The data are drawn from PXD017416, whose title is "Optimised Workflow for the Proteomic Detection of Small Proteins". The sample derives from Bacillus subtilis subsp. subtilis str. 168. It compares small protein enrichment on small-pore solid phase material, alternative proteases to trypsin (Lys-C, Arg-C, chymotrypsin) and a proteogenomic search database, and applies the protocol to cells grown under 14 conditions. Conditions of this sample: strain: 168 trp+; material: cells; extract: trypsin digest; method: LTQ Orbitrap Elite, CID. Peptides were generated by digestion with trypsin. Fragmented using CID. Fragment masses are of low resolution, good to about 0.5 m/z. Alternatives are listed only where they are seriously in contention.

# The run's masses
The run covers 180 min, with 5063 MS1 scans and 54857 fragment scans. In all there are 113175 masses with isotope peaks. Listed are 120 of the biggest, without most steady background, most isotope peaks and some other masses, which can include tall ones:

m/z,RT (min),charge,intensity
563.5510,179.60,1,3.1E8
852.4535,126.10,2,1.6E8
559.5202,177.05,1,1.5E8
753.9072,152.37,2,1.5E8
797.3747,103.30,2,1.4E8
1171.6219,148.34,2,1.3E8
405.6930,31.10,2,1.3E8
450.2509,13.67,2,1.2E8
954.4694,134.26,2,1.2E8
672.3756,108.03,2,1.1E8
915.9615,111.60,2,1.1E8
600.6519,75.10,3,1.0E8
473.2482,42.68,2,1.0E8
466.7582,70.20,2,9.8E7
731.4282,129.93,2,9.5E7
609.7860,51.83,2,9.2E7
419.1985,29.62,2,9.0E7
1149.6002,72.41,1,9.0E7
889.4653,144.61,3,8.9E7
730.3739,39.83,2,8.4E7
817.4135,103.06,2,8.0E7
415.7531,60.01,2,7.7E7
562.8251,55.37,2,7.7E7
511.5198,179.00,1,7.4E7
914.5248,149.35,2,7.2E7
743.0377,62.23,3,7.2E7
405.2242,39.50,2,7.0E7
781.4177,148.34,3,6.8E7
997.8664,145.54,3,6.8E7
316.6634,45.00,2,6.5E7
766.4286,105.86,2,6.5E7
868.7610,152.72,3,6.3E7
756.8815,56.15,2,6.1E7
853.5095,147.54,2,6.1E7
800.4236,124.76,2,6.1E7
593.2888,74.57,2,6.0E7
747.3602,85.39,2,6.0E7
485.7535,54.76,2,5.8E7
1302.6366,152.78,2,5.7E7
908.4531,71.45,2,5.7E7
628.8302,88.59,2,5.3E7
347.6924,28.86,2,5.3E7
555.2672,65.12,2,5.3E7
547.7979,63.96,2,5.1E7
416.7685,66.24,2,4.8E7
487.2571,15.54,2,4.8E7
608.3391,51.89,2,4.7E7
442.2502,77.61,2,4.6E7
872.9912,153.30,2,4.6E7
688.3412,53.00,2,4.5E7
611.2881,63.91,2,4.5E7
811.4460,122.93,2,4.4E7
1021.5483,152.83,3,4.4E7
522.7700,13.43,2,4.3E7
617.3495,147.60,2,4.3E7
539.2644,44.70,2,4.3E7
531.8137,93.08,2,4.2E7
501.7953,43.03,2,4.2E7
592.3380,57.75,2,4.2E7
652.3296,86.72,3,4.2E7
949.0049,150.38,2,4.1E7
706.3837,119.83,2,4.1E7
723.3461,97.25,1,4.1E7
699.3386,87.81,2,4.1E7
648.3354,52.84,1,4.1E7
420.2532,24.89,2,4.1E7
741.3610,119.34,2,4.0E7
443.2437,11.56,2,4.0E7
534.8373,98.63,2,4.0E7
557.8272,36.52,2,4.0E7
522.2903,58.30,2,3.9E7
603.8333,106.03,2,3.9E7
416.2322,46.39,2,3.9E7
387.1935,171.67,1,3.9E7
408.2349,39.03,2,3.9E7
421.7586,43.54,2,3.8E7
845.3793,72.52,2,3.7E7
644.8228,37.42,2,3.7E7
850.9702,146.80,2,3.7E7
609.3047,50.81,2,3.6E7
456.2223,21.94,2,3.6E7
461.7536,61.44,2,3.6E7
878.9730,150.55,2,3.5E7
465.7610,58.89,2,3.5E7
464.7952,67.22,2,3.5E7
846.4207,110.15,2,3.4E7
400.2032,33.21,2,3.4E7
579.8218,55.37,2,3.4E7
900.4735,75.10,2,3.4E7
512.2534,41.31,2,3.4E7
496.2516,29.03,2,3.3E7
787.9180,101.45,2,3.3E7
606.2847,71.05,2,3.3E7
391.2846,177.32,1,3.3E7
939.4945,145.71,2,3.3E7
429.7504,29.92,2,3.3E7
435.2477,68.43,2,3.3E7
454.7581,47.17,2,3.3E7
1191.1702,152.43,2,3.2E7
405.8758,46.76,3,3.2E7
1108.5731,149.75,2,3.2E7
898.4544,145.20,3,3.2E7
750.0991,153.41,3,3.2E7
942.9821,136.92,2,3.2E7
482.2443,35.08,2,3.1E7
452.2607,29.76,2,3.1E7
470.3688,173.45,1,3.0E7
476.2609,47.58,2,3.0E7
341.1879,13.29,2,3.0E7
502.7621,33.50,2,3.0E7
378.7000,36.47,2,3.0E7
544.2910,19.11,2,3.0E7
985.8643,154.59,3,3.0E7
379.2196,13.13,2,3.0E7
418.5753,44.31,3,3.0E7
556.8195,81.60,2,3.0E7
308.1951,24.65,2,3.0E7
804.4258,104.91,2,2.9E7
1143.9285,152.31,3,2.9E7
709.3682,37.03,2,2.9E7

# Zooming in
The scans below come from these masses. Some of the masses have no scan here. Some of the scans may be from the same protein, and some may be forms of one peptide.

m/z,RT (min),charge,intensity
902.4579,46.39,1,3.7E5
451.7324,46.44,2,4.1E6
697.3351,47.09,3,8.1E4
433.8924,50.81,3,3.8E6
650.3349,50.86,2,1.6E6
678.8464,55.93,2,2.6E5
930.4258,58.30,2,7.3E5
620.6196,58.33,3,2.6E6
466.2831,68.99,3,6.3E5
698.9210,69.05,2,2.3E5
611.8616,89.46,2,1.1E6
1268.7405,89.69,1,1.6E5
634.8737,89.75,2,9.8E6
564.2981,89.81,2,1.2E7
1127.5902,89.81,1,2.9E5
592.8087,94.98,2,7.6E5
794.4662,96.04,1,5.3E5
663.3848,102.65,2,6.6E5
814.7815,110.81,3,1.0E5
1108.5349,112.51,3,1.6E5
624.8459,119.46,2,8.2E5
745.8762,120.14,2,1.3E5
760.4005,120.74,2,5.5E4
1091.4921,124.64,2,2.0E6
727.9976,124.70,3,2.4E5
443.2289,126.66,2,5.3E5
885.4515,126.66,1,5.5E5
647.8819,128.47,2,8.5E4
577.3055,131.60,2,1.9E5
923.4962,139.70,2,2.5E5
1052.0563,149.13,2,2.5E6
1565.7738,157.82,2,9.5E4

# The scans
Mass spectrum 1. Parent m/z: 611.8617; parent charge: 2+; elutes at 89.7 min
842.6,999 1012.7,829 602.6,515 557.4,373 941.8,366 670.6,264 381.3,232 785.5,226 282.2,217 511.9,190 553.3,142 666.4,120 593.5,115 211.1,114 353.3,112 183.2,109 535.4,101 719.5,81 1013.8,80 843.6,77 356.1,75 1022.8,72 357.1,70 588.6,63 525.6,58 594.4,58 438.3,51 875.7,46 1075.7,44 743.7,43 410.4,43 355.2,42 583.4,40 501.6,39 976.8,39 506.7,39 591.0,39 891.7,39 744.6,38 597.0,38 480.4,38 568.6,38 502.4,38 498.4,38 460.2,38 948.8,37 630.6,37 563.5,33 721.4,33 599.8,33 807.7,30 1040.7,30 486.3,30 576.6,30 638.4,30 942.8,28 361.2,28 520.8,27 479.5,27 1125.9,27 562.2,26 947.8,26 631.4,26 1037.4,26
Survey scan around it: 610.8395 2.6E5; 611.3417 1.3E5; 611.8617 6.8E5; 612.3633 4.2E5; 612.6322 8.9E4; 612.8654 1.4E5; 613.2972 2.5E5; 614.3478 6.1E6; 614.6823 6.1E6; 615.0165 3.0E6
Suggested sequence: PIAVGDLPVSVR - confident, 99%
From: Probable 6-phospho-beta-glucosidase (licH, P46320)
Annotated peaks: y3 (361.2); y4 (460.2); y5 (557.4); y6 (670.6); y7 (785.5); y8 (842.6); y9 (941.8); y10 (1012.7); y11 (1125.9); y11²⁺ (563.5); b2 (211.1); b3 (282.2); b4 (381.3); b5 (438.3); b6 (553.3); b7 (666.4); b6-H2O (535.4); a2 (183.2); a4 (353.3); a5 (410.4); a7 (638.4); precursor-H2O²⁺ (602.6); y8 isotope (843.6); y9 isotope (942.8); y10 isotope (1013.8)

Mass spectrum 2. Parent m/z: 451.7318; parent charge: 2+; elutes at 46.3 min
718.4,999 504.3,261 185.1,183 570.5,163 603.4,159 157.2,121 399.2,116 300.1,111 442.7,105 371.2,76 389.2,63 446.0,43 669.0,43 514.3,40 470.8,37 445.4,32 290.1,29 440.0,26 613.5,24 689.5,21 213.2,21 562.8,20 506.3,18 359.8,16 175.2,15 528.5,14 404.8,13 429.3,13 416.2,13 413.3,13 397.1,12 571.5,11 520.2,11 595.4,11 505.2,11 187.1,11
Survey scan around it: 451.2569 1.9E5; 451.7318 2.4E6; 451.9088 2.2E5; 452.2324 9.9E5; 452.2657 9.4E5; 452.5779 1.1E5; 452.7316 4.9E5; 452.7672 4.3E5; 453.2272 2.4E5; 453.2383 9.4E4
Suggested sequence: ALDVDVDR - confident, 99%
From: Probable 6-phospho-beta-glucosidase (licH, P46320)
Annotated peaks: y1 (175.2); y2 (290.1); y3 (389.2); y4 (504.3); y5 (603.4); y6 (718.4); b2 (185.1); b3 (300.1); b4 (399.2); b5 (514.3); b6 (613.5); a2 or y1-H2O (157.2); precursor-H2O²⁺ (442.7); y4 isotope (505.2)

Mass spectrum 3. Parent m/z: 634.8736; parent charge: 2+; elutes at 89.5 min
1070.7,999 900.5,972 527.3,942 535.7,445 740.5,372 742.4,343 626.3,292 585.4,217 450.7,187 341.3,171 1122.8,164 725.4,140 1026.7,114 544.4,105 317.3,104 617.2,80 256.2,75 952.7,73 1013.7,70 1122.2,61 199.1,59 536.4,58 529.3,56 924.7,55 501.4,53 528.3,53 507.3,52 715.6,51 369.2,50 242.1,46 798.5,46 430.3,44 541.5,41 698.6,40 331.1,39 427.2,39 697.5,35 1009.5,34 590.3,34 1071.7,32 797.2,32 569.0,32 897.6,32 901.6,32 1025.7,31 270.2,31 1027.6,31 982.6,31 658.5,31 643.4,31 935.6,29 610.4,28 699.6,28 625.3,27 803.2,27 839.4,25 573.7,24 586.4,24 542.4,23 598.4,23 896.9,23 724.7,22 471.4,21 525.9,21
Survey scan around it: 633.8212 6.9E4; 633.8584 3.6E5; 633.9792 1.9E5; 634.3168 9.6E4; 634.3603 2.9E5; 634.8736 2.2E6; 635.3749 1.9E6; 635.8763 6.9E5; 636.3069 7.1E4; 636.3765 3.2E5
Suggested sequence: VVGLC[Carbamidomethyl]NVPIGIK - confident, 99%
From: Probable 6-phospho-beta-glucosidase (licH, P46320)
Annotated peaks: y3 (317.3); y4 (430.3); y5 (527.3); y7 (740.5); y8 (900.5); y8²⁺ (450.7); y9 (1013.7); y9²⁺ (507.3); y10 (1070.7); y10²⁺ (535.7); y11²⁺ (585.4); b2 (199.1); b3 (256.2); b4 (369.2); b5 (529.3); b6 (643.4); b7 (742.4); b8 (839.4); b9 (952.7); b10 (1009.5); b11 (1122.8); y2-H2O (242.1); b6-H2O (625.3); b7-NH3 (725.4); b9-NH3 (935.6); a4 (341.3); a5 (501.4); y5 isotope (528.3); y8 isotope (901.6); y10 isotope (1071.7)

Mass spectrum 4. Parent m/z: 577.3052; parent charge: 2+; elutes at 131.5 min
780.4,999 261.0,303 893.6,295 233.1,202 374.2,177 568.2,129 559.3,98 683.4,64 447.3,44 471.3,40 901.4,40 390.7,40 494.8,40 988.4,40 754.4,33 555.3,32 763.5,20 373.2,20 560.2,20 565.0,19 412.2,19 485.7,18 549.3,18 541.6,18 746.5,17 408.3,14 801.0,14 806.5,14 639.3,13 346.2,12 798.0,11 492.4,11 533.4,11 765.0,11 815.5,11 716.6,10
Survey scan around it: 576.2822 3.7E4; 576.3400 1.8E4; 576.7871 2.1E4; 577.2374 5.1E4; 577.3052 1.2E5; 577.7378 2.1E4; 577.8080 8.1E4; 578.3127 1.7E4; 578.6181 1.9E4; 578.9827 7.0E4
Suggested sequence: [Delta:H(2)C(2)]-AYLPQFFNK - fairly confident, 85%
From: Probable 6-phospho-beta-glucosidase (licH, P46320)
Annotated peaks: y4 (555.3); y5 (683.4); y6 (780.4); y6²⁺ (390.7); y7²⁺ (447.3); b3 (374.2); b4 (471.3); y6-NH3 (763.5); a2 (233.1); y2 or b2 (261.0); y7 or b7 (893.6); precursor-H2O²⁺ (568.2)

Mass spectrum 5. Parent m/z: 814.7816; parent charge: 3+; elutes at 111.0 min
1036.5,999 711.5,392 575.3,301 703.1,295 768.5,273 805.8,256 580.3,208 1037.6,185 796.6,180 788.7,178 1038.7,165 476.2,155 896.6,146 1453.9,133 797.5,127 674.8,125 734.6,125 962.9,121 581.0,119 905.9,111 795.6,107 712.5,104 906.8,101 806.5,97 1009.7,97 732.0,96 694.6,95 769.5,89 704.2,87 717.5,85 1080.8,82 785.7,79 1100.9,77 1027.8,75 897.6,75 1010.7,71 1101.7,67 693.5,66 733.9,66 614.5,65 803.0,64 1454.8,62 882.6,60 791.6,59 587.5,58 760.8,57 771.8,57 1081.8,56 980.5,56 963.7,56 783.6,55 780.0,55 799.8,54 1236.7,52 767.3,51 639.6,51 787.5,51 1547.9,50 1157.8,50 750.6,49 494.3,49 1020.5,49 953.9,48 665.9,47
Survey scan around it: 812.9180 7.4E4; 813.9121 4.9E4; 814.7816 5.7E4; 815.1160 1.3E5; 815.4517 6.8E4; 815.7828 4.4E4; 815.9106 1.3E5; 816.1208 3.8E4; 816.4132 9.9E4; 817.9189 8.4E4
Suggested sequence: ELFELYKDPNLAIK[Carbamidomethyl]PPQLEK - leaning, 70%
From: Probable 6-phospho-beta-glucosidase (licH, P46320), if the peptide is right
Annotated peaks: y6 (711.5); y7 (896.6); y8 (1009.7); y9 (1080.8); y12²⁺ (703.1); y16²⁺ (962.9); y18²⁺ (1100.9); b6 (795.6); b12²⁺ (717.5); y6-H2O (693.5); b8-H2O (1020.5); y15²⁺ or b15-H2O²⁺ (905.9); y6 isotope (712.5); y7 isotope (897.6); y8 isotope (1010.7); y9 isotope (1081.8)

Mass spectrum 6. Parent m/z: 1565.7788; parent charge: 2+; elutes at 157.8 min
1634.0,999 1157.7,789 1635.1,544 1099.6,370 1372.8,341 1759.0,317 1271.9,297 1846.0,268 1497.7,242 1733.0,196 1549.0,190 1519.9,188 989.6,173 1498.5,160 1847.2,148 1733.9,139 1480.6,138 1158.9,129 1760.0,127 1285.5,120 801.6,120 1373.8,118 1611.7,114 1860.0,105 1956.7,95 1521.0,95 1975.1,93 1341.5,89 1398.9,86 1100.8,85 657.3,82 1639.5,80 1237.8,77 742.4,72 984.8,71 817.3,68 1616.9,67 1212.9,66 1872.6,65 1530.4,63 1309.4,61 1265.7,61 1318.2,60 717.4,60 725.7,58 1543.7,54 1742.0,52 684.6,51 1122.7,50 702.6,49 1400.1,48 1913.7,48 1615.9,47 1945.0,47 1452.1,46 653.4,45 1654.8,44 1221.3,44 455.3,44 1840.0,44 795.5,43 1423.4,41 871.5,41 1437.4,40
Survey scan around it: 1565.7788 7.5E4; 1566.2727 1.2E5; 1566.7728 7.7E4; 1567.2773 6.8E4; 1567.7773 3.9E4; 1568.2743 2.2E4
Suggested sequence: [Carbamidomethyl]-DIEELC[Carbamidomethyl]PNAWLVNFTNPAGMVTEALLR - leaning, 70%
From: Probable 6-phospho-beta-glucosidase (licH, P46320), if the peptide is right
Annotated peaks: y6 (702.6); y7 (801.6); y9 (989.6); y11 (1157.7); y12 (1271.9); y13 (1372.8); y14 (1519.9); y15 (1634.0); y16 (1733.0); y17 (1846.0); y22²⁺ (1237.8); y25²⁺ (1423.4); b5 (657.3); b6 (817.3); b9 (1099.6); b10 (1285.5); b11 (1398.9); b12 (1497.7); b13 (1611.7); b14 (1759.0); b15 (1860.0); y4-NH3 (455.3); y6-H2O (684.6); y15-H2O (1615.9); y15-NH3 (1616.9); b12-NH3 (1480.6); b14-NH3 (1742.0); b9 isotope (1100.8); y11 isotope (1158.9); y13 isotope (1373.8); b11 isotope (1400.1); b12 isotope (1498.5); y14 isotope (1521.0); y15 isotope (1635.1); y16 isotope (1733.9); b14 isotope (1760.0); y17 isotope (1847.2)

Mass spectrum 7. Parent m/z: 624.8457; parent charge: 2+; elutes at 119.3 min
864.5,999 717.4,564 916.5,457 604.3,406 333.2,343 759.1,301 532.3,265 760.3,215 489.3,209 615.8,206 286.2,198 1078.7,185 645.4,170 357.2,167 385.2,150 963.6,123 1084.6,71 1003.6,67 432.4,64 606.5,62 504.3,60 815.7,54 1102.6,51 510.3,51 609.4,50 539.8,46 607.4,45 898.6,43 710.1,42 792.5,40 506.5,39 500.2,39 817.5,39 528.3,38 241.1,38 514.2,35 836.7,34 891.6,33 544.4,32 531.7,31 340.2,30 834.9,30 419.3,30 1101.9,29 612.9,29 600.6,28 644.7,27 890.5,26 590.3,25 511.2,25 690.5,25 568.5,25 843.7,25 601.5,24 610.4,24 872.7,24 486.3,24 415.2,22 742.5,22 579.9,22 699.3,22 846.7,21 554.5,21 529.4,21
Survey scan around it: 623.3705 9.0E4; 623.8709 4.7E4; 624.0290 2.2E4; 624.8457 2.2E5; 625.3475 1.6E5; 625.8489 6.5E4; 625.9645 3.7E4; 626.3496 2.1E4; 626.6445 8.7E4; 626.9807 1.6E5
Suggested sequence: GLDVFLDGVSVK - confident, 99%
From: Probable 6-phospho-beta-glucosidase (licH, P46320)
Annotated peaks: y3 (333.2); y4 (432.4); y5 (489.3); y6 (604.3); y7 (717.4); y8 (864.5); y9 (963.6); y10 (1078.7); y10²⁺ (539.8); b3 (286.2); b4 (385.2); b5 (532.3); b6 (645.4); b7 (760.3); b8 (817.5); b9 (916.5); b10 (1003.6); b11 (1102.6); b5-H2O (514.2); b11-H2O (1084.6); a4 (357.2); a5 (504.3); precursor-H2O²⁺ (615.8)

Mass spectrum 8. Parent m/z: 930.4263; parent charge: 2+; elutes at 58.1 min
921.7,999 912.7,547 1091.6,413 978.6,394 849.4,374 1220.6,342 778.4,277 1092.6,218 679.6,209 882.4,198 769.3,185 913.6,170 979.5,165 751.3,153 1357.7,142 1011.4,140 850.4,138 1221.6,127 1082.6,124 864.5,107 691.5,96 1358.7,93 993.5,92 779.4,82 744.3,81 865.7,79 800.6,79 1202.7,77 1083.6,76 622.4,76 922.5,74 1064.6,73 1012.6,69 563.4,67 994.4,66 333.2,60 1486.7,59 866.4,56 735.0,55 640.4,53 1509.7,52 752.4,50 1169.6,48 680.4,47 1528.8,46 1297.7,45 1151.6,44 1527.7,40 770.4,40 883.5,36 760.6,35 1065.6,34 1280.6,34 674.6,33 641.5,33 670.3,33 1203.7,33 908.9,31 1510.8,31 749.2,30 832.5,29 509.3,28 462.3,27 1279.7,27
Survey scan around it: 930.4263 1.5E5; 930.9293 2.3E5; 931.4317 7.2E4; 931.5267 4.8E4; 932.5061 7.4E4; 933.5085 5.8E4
Suggested sequence: EMLEHELEASQTEGTR - confident, 99%
From: Probable 6-phospho-beta-glucosidase (licH, P46320)
Annotated peaks: y3 (333.2); y4 (462.3); y5 (563.4); y6 (691.5); y7 (778.4); y8 (849.4); y9 (978.6); y10 (1091.6); y11 (1220.6); y12 (1357.7); y12²⁺ (679.6); y13 (1486.7); y13²⁺ (744.3); y14²⁺ (800.6); b5 (640.4); b6 (769.3); b7 (882.4); b8 (1011.4); b9 (1082.6); b10 (1169.6); b11 (1297.7); b13 (1527.7); y8-NH3 (832.5); y11-H2O (1202.7); b5-H2O (622.4); b6-H2O (751.3); b7-H2O (864.5); b8-H2O (993.5); b9-H2O (1064.6); b10-H2O (1151.6); b11-H2O (1279.7); b11-NH3 (1280.6); b13-H2O (1509.7); precursor-H2O²⁺ (921.7); b6 isotope (770.4); y7 isotope (779.4); y8 isotope (850.4); b7 isotope (883.5); y9 isotope (979.5); b8-H2O isotope (994.4); b8 isotope (1012.6); b9-H2O isotope (1065.6); b9 isotope (1083.6); y10 isotope (1092.6); y11 isotope (1221.6); y12 isotope (1358.7); b13 isotope (1528.8)

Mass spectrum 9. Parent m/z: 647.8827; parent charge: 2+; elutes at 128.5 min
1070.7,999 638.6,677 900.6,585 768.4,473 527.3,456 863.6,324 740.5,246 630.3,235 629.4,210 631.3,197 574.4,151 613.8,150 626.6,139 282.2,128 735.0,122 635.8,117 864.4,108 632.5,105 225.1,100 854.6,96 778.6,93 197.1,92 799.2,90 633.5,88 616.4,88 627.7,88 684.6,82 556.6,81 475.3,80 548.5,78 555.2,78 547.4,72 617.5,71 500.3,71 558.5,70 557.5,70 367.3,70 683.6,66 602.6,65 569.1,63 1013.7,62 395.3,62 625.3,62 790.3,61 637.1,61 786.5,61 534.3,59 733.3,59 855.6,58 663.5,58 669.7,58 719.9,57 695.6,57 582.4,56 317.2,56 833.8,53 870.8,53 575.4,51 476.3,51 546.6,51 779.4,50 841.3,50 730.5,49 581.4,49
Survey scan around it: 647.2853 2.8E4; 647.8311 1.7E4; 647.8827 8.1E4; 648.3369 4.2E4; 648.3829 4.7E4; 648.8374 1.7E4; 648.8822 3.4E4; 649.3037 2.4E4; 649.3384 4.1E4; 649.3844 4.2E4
Compared with scan 3, this peptide measures about 26.02 Da heavier. The peaks in common include scan 3's y3, y5, y7, y8, y9 and y10. Moved by the same mass: that scan's b2 to 225.1, b3 to 282.2, b4 to 395.3, b5 to 555.2, b7 to 768.4.
Suggested sequence: [Delta:H(2)C(2)]-VVGLC[Carbamidomethyl]NVPIGIK - fairly confident, 85%
From: Probable 6-phospho-beta-glucosidase (licH, P46320)
Annotated peaks: y3 (317.2); y5 (527.3); y6 (626.6); y7 (740.5); y8 (900.6); y9 (1013.7); y10 (1070.7); b2 (225.1); b3 (282.2); b4 (395.3); b5 (555.2); b7 (768.4); a2 (197.1); a4 (367.3); precursor-H2O²⁺ (638.6)

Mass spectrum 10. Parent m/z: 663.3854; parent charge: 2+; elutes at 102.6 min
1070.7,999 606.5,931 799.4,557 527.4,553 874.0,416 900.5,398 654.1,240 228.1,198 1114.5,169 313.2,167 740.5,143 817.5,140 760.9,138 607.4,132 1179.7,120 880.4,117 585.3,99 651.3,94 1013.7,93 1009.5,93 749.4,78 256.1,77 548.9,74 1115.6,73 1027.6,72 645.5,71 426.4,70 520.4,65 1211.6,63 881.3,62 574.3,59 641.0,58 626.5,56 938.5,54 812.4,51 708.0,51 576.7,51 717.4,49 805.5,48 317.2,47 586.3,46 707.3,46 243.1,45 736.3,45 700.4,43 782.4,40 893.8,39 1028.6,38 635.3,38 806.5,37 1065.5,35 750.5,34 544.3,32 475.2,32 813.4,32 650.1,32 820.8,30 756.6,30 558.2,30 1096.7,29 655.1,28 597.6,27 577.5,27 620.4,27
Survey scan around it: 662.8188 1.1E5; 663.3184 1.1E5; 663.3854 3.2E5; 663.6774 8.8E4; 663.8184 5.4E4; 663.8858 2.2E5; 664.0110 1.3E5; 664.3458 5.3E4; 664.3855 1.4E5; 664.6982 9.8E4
Compared with scan 3, this peptide measures about 57.02 Da heavier. Shared peaks include that scan's y3, y5, y7, y8, y9, y10 and y11²⁺. Shifted by that mass: that scan's b2 to 256.1, b3 to 313.2, b4 to 426.4, b5 to 586.3, b6 to 700.4.
Suggested sequence: [Carbamidomethyl]-VVGLC[Carbamidomethyl]NVPIGIK - fairly confident, 85%
From: Probable 6-phospho-beta-glucosidase (licH, P46320)
Annotated peaks: y3 (317.2); y5 (527.4); y6 (626.5); y7 (740.5); y8 (900.5); y9 (1013.7); y10 (1070.7); y11²⁺ (585.3); b2 (256.1); b3 (313.2); b4 (426.4); b5 (586.3); b6 (700.4); b7 (799.4); b9 (1009.5); b11 (1179.7); y2-NH3 (243.1); b7-NH3 (782.4); a2 (228.1); a5 (558.2)

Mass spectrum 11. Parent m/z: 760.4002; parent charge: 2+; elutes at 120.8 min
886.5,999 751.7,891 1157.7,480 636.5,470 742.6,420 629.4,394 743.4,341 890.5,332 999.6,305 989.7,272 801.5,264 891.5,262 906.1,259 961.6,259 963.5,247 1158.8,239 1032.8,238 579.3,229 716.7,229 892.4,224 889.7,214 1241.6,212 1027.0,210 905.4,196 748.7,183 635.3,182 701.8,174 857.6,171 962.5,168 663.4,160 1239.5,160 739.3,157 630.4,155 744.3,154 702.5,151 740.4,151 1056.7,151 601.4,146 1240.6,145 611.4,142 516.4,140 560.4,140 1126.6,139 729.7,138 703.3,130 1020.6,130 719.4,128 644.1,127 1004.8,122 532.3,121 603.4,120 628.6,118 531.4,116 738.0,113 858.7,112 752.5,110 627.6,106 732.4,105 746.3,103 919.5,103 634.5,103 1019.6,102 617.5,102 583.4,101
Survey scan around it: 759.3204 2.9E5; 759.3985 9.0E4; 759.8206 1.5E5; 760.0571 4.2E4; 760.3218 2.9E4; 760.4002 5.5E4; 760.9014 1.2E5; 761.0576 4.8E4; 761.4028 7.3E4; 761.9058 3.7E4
Suggested sequence: FTNPAGMVTEALLR - leaning, 70%
From: Probable 6-phospho-beta-glucosidase (licH, P46320), if the peptide is right
Annotated peaks: y5 (601.4); y6 (702.5); y7 (801.5); y9 (989.7); y11 (1157.7); y12²⁺ (636.5); b5 (531.4); b7 (719.4); b9 (919.5); y5-H2O (583.4); a6 (560.4); precursor-H2O²⁺ (751.7); y11 isotope (1158.8)

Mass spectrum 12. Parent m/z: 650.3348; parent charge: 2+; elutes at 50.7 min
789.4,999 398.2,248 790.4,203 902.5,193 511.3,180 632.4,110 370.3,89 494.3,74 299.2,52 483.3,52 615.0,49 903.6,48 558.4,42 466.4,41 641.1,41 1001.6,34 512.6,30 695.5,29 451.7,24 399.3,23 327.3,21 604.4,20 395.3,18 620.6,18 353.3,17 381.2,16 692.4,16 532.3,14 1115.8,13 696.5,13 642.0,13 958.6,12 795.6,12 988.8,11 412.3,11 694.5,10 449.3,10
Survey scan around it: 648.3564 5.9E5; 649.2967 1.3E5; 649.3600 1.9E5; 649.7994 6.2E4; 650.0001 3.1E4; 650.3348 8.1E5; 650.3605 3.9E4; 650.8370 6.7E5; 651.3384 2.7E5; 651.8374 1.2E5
Suggested sequence: ALNVIPC[Carbamidomethyl]GYHR - confident, 99%
From: Probable 6-phospho-beta-glucosidase (licH, P46320)
Annotated peaks: y4 (532.3); y6 (789.4); y7 (902.5); y7²⁺ (451.7); y8 (1001.6); y9²⁺ (558.4); y10²⁺ (615.0); b3 (299.2); b4 (398.2); b5 (511.3); b4-NH3 (381.2); b5-NH3 (494.3); a4 (370.3); a5 (483.3); b4 isotope (399.3); y6 isotope (790.4); y7 isotope (903.6)

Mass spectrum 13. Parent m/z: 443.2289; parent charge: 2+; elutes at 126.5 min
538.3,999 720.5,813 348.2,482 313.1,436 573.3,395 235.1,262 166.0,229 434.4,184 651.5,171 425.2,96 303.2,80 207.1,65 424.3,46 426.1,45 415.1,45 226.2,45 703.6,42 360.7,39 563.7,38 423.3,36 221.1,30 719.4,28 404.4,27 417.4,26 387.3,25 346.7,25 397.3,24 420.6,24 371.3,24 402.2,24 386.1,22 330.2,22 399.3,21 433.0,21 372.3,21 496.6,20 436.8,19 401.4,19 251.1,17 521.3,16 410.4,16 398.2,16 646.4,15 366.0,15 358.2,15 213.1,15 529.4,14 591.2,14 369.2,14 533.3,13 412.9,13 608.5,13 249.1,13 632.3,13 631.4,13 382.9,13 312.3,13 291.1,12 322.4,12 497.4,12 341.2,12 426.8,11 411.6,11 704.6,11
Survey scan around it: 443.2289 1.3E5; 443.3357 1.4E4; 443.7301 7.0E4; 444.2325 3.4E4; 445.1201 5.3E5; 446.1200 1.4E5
Suggested sequence: AYLPQFF - fairly confident, 95%
From: Probable 6-phospho-beta-glucosidase (licH, P46320)
Annotated peaks: y1 (166.0); y2 (313.1); y4 (538.3); y5 (651.5); b2 (235.1); b3 (348.2); b5 (573.3); b6 (720.5); y3-H2O (423.3); y3-NH3 (424.3); b3-H2O (330.2); a2 (207.1); precursor-H2O²⁺ (434.4)

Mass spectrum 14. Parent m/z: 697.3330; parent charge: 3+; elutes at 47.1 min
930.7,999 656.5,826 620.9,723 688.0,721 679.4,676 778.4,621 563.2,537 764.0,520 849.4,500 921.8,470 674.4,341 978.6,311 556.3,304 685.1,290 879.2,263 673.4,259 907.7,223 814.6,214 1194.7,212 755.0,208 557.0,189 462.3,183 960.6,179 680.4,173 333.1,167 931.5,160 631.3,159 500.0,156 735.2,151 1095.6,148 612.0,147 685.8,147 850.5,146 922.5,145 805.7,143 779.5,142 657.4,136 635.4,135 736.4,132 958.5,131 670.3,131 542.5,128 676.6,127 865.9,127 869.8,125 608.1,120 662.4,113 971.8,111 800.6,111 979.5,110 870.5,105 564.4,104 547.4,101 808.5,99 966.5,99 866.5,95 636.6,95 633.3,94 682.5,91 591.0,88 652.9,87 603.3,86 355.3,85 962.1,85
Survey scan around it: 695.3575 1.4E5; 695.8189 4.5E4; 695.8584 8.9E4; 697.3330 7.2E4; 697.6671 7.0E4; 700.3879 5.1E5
Suggested sequence: TKEMLEHELEASQTEGTR with an M+1 precursor - confident, 99%
From: Probable 6-phospho-beta-glucosidase (licH, P46320)
Annotated peaks: y3 (333.1); y4 (462.3); y5 (563.2); y7 (778.4); y8 (849.4); y9 (978.6); y12²⁺ (679.4); y14²⁺ (800.6); y15²⁺ (865.9); y16²⁺ (930.7); b5 (603.3); b8²⁺ (500.0); b9²⁺ (556.3); b11²⁺ (656.5); b13²⁺ (764.0); b14²⁺ (814.6); b15²⁺ (879.2); b16²⁺ (907.7); y6-NH3 (674.4); b9-H2O²⁺ (547.4); b10-H2O²⁺ (612.0); b13-H2O²⁺ (755.0); b10²⁺ or y16³⁺ (620.9); y5 isotope (564.4); y7 isotope (779.5); y8 isotope (850.5); y9 isotope (979.5)

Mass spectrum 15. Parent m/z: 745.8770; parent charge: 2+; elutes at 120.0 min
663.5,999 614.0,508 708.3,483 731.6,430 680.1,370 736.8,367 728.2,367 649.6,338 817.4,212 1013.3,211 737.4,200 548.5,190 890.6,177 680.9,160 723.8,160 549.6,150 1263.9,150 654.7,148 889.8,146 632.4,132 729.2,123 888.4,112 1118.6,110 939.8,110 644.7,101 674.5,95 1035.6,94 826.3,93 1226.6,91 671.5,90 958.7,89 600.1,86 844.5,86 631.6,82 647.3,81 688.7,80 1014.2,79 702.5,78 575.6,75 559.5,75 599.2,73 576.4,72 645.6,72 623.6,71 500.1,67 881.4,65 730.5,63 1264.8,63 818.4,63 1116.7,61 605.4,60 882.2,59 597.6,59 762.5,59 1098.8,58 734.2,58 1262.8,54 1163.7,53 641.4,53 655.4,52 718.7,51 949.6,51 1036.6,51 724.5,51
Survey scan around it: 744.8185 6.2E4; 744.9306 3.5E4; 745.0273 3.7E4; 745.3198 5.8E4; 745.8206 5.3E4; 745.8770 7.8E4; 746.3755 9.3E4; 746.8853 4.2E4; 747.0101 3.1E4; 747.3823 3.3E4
Suggested sequence: VEVQFAGLNHMVF - confident, 99%
From: Probable 6-phospho-beta-glucosidase (licH, P46320)
Annotated peaks: y5 (647.3); y7 (817.4); y8 (888.4); y9 (1035.6); y10 (1163.7); y11 (1262.8); b6 (674.5); b7 (731.6); b8 (844.5); b10²⁺ (548.5); b11 (1226.6); b11²⁺ (614.0); b12²⁺ (663.5); precursor-H2O²⁺ (736.8); y7 isotope (818.4); y9 isotope (1036.6)

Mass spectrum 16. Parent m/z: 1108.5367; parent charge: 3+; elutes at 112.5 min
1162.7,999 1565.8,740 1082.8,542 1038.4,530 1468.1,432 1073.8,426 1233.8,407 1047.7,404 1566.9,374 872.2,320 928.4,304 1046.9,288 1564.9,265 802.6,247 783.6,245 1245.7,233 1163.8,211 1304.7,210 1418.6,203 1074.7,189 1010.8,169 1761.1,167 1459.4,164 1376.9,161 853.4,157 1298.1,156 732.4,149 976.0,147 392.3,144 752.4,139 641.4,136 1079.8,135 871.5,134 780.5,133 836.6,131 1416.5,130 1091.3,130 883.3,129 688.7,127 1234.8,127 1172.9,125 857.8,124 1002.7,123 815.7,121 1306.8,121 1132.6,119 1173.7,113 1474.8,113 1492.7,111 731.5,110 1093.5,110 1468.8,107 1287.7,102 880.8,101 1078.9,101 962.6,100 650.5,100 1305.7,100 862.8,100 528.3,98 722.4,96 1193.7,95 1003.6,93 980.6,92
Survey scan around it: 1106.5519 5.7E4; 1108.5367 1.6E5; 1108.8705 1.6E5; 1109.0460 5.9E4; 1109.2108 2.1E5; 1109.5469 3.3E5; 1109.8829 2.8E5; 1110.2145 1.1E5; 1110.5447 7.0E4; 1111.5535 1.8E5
Suggested sequence: HDIQPVNTINN[Deamidated]GAIASIPDDSAVEVNC[Carbamidomethyl]VMTK - tentative, 45%
From: Probable 6-phospho-beta-glucosidase (licH, P46320), if the peptide is right
Annotated peaks: y6 (752.4); y8 (980.6); y9 (1079.8); y13 (1468.1); y14 (1564.9); y16²⁺ (883.3); y19²⁺ (1010.8); b12 (1304.7); b13²⁺ (688.7); b15²⁺ (780.5); b17²⁺ (880.8); b23²⁺ (1172.9); y8-H2O (962.6); b12-NH3 (1287.7); b10 or y10-H2O (1132.6); b12 isotope (1305.7)

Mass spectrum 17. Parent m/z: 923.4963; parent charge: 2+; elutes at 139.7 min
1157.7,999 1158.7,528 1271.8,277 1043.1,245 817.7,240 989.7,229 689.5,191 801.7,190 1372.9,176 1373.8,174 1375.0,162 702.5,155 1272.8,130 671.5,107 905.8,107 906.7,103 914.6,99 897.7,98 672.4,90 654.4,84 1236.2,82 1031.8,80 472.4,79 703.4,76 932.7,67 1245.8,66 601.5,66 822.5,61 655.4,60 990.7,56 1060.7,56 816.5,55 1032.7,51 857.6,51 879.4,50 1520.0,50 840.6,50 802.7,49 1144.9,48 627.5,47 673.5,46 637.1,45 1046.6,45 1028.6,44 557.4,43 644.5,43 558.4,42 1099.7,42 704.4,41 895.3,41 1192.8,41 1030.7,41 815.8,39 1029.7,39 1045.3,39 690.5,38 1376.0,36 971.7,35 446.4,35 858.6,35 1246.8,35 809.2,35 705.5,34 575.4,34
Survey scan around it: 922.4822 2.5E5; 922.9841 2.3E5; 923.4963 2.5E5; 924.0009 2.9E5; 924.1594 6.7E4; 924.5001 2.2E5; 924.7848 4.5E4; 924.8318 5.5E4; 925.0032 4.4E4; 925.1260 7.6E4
Suggested sequence: LVNFTNPAGMVTEALLR - confident, 99%
From: Probable 6-phospho-beta-glucosidase (licH, P46320)
Annotated peaks: y4 (472.4); y5 (601.5); y6 (702.5); y7 (801.7); y8 (932.7); y9 (989.7); y10 (1060.7); y11 (1157.7); y12 (1271.8); y13 (1372.9); y14 (1520.0); y15²⁺ (817.7); b5 (575.4); b6 (689.5); b8 (857.6); b12 (1245.8); y9-H2O (971.7); b5-H2O (557.4); b6-H2O (671.5); b8-NH3 (840.6); b10-NH3 (1028.6); a4 (446.4); b6 isotope (690.5); y6 isotope (703.4); y7 isotope (802.7); b8 isotope (858.6); y9 isotope (990.7); y11 isotope (1158.7); b12 isotope (1246.8); y12 isotope (1272.8); y13 isotope (1373.8)

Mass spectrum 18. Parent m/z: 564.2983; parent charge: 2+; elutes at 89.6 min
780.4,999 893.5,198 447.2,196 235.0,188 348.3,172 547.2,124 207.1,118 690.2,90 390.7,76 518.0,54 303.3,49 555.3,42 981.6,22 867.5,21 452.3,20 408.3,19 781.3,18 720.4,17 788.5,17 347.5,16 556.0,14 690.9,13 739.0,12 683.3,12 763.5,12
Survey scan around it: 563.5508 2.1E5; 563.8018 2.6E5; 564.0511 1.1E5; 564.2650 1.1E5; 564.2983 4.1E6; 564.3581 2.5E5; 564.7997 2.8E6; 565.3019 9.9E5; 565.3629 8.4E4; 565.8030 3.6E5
Against scan 4, the neutral mass is about 26.01 Da lighter. The peaks in common include that scan's y6, y6²⁺ and y7²⁺. Shifted by that mass: scan 4's b3 to 348.3.
Suggested sequence: AYLPQFFNK - confident, 99%
From: Probable 6-phospho-beta-glucosidase (licH, P46320)
Annotated peaks: y3 (408.3); y6 (780.4); y6²⁺ (390.7); y7 (893.5); y7²⁺ (447.2); b2 (235.0); b3 (348.3); b7 (867.5); b8 (981.6); a2 (207.1); y6 isotope (781.3)

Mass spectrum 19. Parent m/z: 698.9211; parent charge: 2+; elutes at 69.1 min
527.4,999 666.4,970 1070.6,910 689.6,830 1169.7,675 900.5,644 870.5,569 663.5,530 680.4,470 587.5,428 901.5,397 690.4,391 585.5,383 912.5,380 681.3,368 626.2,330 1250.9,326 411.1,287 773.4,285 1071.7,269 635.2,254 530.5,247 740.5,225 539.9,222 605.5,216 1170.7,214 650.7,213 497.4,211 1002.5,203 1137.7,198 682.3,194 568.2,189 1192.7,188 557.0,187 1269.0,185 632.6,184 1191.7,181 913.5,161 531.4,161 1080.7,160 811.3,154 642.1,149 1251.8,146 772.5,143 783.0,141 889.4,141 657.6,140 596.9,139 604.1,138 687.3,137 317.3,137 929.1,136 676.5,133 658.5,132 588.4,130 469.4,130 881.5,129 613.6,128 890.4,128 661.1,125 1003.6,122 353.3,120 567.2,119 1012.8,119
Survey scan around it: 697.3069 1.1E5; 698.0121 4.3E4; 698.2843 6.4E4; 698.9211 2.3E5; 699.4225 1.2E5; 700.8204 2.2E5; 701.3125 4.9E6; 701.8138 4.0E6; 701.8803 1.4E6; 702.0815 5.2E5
Relative to scan 10, this peptide measures about 71.07 Da heavier. Shared peaks include scan 10's y3, y5, y7, y8, y10 and y11²⁺. Moved by the same mass: scan 10's b4 to 497.4 (b5 here), b5 to 657.6 (b6 here), b7 to 870.5 (b8 here), b9 to 1080.7 (b10 here), b11 to 1250.9 (b12 here).
Suggested sequence: KVVGLC[Carbamidomethyl]NVPIGIK - confident, 99%
From: Probable 6-phospho-beta-glucosidase (licH, P46320)
Annotated peaks: y3 (317.3); y5 (527.4); y7 (740.5); y8 (900.5); y10 (1070.6); y11 (1169.7); y11²⁺ (585.5); y12²⁺ (635.2); b5 (497.4); b6 (657.6); b8 (870.5); b10 (1080.7); b11 (1137.7); b12 (1250.9); a5 (469.4); precursor-H2O²⁺ (689.6); y8 isotope (901.5); y10 isotope (1071.7); y11 isotope (1170.7)

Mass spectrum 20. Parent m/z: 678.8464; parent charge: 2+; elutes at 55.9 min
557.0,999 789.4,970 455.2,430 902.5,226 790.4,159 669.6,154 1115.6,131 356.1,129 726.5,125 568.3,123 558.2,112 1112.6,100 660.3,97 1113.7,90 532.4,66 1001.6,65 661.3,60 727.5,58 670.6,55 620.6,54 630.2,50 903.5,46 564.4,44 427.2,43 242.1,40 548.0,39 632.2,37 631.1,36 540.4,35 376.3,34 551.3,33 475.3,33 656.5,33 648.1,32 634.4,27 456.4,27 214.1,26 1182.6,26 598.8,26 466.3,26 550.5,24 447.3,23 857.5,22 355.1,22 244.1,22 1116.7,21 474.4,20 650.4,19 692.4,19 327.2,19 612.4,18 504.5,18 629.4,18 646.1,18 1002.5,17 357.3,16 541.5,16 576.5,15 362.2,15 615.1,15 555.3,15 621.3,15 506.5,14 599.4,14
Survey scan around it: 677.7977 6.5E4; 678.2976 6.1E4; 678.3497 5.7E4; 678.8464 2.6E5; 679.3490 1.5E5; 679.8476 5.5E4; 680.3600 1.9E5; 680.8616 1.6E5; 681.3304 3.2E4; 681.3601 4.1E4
Compared with scan 12, the neutral mass is about 57.02 Da heavier. Shared peaks include scan 12's y4, y6, y7 and y8. Moved by the same mass: scan 12's b3 to 356.1, b4 to 455.2, b5 to 568.3.
Suggested sequence: [Carbamidomethyl]-ALNVIPC[Carbamidomethyl]GYHR - fairly confident, 85%
From: Probable 6-phospho-beta-glucosidase (licH, P46320)
Annotated peaks: y3 (475.3); y4 (532.4); y6 (789.4); y7 (902.5); y8 (1001.6); y9 (1115.6); b2 (242.1); b3 (356.1); b4 (455.2); b5 (568.3); b10 (1182.6); b5-H2O (550.5); b5-NH3 (551.3); a2 (214.1); a4 (427.2); a5 (540.4); precursor-H2O²⁺ (669.6); b3 isotope (357.3); b4 isotope (456.4); y6 isotope (790.4); y7 isotope (903.5); y8 isotope (1002.5); y9 isotope (1116.7)

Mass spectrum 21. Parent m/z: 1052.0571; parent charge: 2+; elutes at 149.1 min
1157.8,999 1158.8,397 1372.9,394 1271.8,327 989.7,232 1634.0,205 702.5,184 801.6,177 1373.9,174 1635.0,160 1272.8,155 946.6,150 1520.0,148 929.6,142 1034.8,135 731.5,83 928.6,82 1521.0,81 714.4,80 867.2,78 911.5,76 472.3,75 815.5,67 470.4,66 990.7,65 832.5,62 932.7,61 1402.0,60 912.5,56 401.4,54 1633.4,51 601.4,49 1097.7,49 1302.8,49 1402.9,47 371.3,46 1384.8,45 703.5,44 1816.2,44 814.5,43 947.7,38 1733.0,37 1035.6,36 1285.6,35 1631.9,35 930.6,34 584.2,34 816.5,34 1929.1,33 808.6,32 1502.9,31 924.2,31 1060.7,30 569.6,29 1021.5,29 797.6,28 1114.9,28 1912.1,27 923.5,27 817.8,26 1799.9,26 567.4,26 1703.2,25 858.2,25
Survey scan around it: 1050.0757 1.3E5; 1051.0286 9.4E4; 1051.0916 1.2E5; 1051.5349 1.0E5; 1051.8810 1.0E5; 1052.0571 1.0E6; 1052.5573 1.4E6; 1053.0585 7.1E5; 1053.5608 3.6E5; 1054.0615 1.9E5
Against scan 17, this peptide measures about 257.12 Da heavier. Recurring here: that scan's y8, y9, y10, y11, y12, y13, y14 and y15²⁺. Shifted by that mass: that scan's b5 to 832.5 (b7 here), b6 to 946.6 (b8 here).
Suggested sequence: AWLVNFTNPAGMVTEALLR - confident, 99%
From: Probable 6-phospho-beta-glucosidase (licH, P46320)
Annotated peaks: y3 (401.4); y4 (472.3); y5 (601.4); y6 (702.5); y7 (801.6); y8 (932.7); y9 (989.7); y10 (1060.7); y11 (1157.8); y12 (1271.8); y13 (1372.9); y14 (1520.0); y15 (1634.0); y15²⁺ (817.8); y16 (1733.0); y16²⁺ (867.2); b3 (371.3); b4 (470.4); b6 (731.5); b7 (832.5); b8 (946.6); b12 (1302.8); b15 (1631.9); b18 (1929.1); b5-NH3 (567.4); b6-NH3 (714.4); b7-H2O (814.5); b7-NH3 (815.5); b8-H2O (928.6); b8-NH3 (929.6); b10-NH3 (1097.7); b13-NH3 (1384.8); b18-NH3 (1912.1); b7-NH3 isotope (816.5); b8-NH3 isotope (930.6); b8 isotope (947.7); y9 isotope (990.7); y11 isotope (1158.8); y12 isotope (1272.8); y13 isotope (1373.9); y14 isotope (1521.0); y15 isotope (1635.0)

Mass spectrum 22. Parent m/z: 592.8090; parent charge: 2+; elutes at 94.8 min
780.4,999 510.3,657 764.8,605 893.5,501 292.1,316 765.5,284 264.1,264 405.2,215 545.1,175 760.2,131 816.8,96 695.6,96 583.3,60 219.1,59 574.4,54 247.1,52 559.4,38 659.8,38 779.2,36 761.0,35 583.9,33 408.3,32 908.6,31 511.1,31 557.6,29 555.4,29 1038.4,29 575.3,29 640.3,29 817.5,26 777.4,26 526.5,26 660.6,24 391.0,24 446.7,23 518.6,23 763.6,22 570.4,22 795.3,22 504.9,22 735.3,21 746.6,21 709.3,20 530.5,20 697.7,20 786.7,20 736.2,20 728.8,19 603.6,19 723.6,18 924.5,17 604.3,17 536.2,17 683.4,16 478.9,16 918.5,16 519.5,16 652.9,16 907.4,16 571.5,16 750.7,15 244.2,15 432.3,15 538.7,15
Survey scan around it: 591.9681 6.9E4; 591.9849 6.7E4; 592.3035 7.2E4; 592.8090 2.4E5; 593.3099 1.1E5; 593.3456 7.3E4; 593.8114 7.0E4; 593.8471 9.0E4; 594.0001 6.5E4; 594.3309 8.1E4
Suggested sequence: [Carbamidomethyl]-AYLPQFFNK - tentative, 45%
From: Probable 6-phospho-beta-glucosidase (licH, P46320), if the peptide is right
Annotated peaks: y3 (408.3); y4 (555.4); y6 (780.4); y7 (893.5); b2 (292.1); b3 (405.2); b6 (777.4); b7 (924.5); a2 (264.1); precursor-H2O²⁺ (583.9)

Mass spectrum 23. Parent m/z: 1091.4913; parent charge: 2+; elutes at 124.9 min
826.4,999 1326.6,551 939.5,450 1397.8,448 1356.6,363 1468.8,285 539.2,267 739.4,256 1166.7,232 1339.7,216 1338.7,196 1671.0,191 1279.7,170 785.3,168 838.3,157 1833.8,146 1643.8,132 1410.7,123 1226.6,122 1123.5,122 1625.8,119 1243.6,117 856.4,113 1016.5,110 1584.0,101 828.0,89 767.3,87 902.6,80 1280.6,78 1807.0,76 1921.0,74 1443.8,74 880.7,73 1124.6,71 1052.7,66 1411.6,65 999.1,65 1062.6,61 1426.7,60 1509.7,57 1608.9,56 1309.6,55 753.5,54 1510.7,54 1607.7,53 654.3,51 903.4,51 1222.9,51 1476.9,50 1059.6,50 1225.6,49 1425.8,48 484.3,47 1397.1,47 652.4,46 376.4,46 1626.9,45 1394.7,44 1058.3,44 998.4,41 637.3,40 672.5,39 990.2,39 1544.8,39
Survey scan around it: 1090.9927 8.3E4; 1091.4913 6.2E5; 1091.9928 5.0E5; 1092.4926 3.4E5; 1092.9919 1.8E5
Suggested sequence: GGAYYSDAAC[Carbamidomethyl]NLISSIYNDK - confident, 99%
From: Probable 6-phospho-beta-glucosidase (licH, P46320)
Annotated peaks: y3 (376.4); y4 (539.2); y5 (652.4); y6 (739.4); y7 (826.4); y8 (939.5); y9 (1052.7); y10 (1166.7); y11 (1326.6); y12 (1397.8); y13 (1468.8); y14 (1584.0); y15 (1671.0); y16 (1833.8); y17²⁺ (999.1); b8 (785.3); b9 (856.4); b10 (1016.5); b12 (1243.6); b13 (1356.6); b14 (1443.8); b16 (1643.8); b17 (1807.0); b18 (1921.0); y11-NH3 (1309.6); y17-H2O²⁺ (990.2); b8-H2O (767.3); b9-H2O (838.3); b10-H2O (998.4); b12-H2O (1225.6); b12-NH3 (1226.6); b13-H2O (1338.7); b13-NH3 (1339.7); b14-NH3 (1426.7); b16-H2O (1625.8); a5 (484.3)

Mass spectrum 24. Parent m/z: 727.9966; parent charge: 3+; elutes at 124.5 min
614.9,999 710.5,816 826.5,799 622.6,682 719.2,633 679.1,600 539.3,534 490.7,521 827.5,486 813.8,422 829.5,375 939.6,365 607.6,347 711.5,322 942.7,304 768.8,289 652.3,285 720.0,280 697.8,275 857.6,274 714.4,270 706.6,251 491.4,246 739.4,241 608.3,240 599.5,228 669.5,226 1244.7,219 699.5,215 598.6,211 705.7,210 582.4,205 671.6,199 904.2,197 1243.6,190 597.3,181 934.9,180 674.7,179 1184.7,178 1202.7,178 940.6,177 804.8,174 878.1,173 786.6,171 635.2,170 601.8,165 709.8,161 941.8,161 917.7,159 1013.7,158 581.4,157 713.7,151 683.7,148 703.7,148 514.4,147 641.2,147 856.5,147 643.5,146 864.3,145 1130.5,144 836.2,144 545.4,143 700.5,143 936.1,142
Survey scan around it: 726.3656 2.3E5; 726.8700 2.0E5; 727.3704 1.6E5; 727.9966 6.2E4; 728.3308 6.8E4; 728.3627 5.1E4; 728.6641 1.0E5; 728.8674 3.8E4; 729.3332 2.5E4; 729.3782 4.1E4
The same neutral mass as scan 23, at another charge and at about the same time. The peaks in common include scan 23's b12, y4, y5, y6, y7 and y8.
Suggested sequence: GGAYYSDAAC[Carbamidomethyl]NLISSIYNDK - confident, 99%
From: Probable 6-phospho-beta-glucosidase (licH, P46320)
Annotated peaks: y4 (539.3); y5 (652.3); y6 (739.4); y7 (826.5); y8 (939.6); y12²⁺ (699.5); y15²⁺ (836.2); y16²⁺ (917.7); b7 (714.4); b11 (1130.5); b12 (1243.6); b12²⁺ (622.6); b13²⁺ (679.1); b17²⁺ (904.2); y7 isotope (827.5); y8 isotope (940.6)

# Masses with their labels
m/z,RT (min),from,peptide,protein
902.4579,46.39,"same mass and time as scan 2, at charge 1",ALDVDVDR,licH
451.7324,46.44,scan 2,ALDVDVDR,licH
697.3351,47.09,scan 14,TKEMLEHELEASQTEGTR with an M+1 precursor,licH
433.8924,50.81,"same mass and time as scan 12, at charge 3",ALNVIPC[Carbamidomethyl]GYHR,licH
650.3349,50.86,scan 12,ALNVIPC[Carbamidomethyl]GYHR,licH
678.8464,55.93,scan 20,[Carbamidomethyl]-ALNVIPC[Carbamidomethyl]GYHR,licH
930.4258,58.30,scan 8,EMLEHELEASQTEGTR,licH
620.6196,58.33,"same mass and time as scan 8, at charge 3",EMLEHELEASQTEGTR,licH
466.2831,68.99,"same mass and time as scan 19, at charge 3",KVVGLC[Carbamidomethyl]NVPIGIK,licH
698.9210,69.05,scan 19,KVVGLC[Carbamidomethyl]NVPIGIK,licH
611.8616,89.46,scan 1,PIAVGDLPVSVR,licH
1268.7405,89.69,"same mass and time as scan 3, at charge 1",VVGLC[Carbamidomethyl]NVPIGIK,licH
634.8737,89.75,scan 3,VVGLC[Carbamidomethyl]NVPIGIK,licH
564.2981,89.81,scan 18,AYLPQFFNK,licH
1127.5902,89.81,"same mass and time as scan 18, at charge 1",AYLPQFFNK,licH
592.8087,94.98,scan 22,[Carbamidomethyl]-AYLPQFFNK (only a guess),"licH, if the peptide is right"
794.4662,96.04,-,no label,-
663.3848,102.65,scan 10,[Carbamidomethyl]-VVGLC[Carbamidomethyl]NVPIGIK,licH
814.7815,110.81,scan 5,ELFELYKDPNLAIK[Carbamidomethyl]PPQLEK (uncertain),"licH, if the peptide is right"
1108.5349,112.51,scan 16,HDIQPVNTINN[Deamidated]GAIASIPDDSAVEVNC[Carbamidomethyl]VMTK (only a guess),"licH, if the peptide is right"
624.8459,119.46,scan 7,GLDVFLDGVSVK,licH
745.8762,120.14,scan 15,VEVQFAGLNHMVF,licH
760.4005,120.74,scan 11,FTNPAGMVTEALLR (uncertain),"licH, if the peptide is right"
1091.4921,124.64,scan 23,GGAYYSDAAC[Carbamidomethyl]NLISSIYNDK,licH
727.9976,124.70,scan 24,GGAYYSDAAC[Carbamidomethyl]NLISSIYNDK,licH
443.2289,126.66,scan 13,AYLPQFF,licH
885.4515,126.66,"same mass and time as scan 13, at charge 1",AYLPQFF,licH
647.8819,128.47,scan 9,[Delta:H(2)C(2)]-VVGLC[Carbamidomethyl]NVPIGIK,licH
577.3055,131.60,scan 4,[Delta:H(2)C(2)]-AYLPQFFNK,licH
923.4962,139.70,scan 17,LVNFTNPAGMVTEALLR,licH
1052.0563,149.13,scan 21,AWLVNFTNPAGMVTEALLR,licH
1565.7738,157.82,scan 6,[Carbamidomethyl]-DIEELC[Carbamidomethyl]PNAWLVNFTNPAGMVTEALLR (uncertain),"licH, if the peptide is right"

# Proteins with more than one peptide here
- Scans 1, 2, 3, 4, 7, 8, 9, 10, 12, 13, 14, 15, 17, 18, 19, 20, 21, 23 and 24: 14 peptides of Probable 6-phospho-beta-glucosidase (licH, P46320). These scans cover residues 143-161, 167-179, 185-217, 248-258, 263-280, 311-330, 366-377 and 431-439 of its 442 residues. Scans 5, 6, 11, 16 and 22 may belong here too.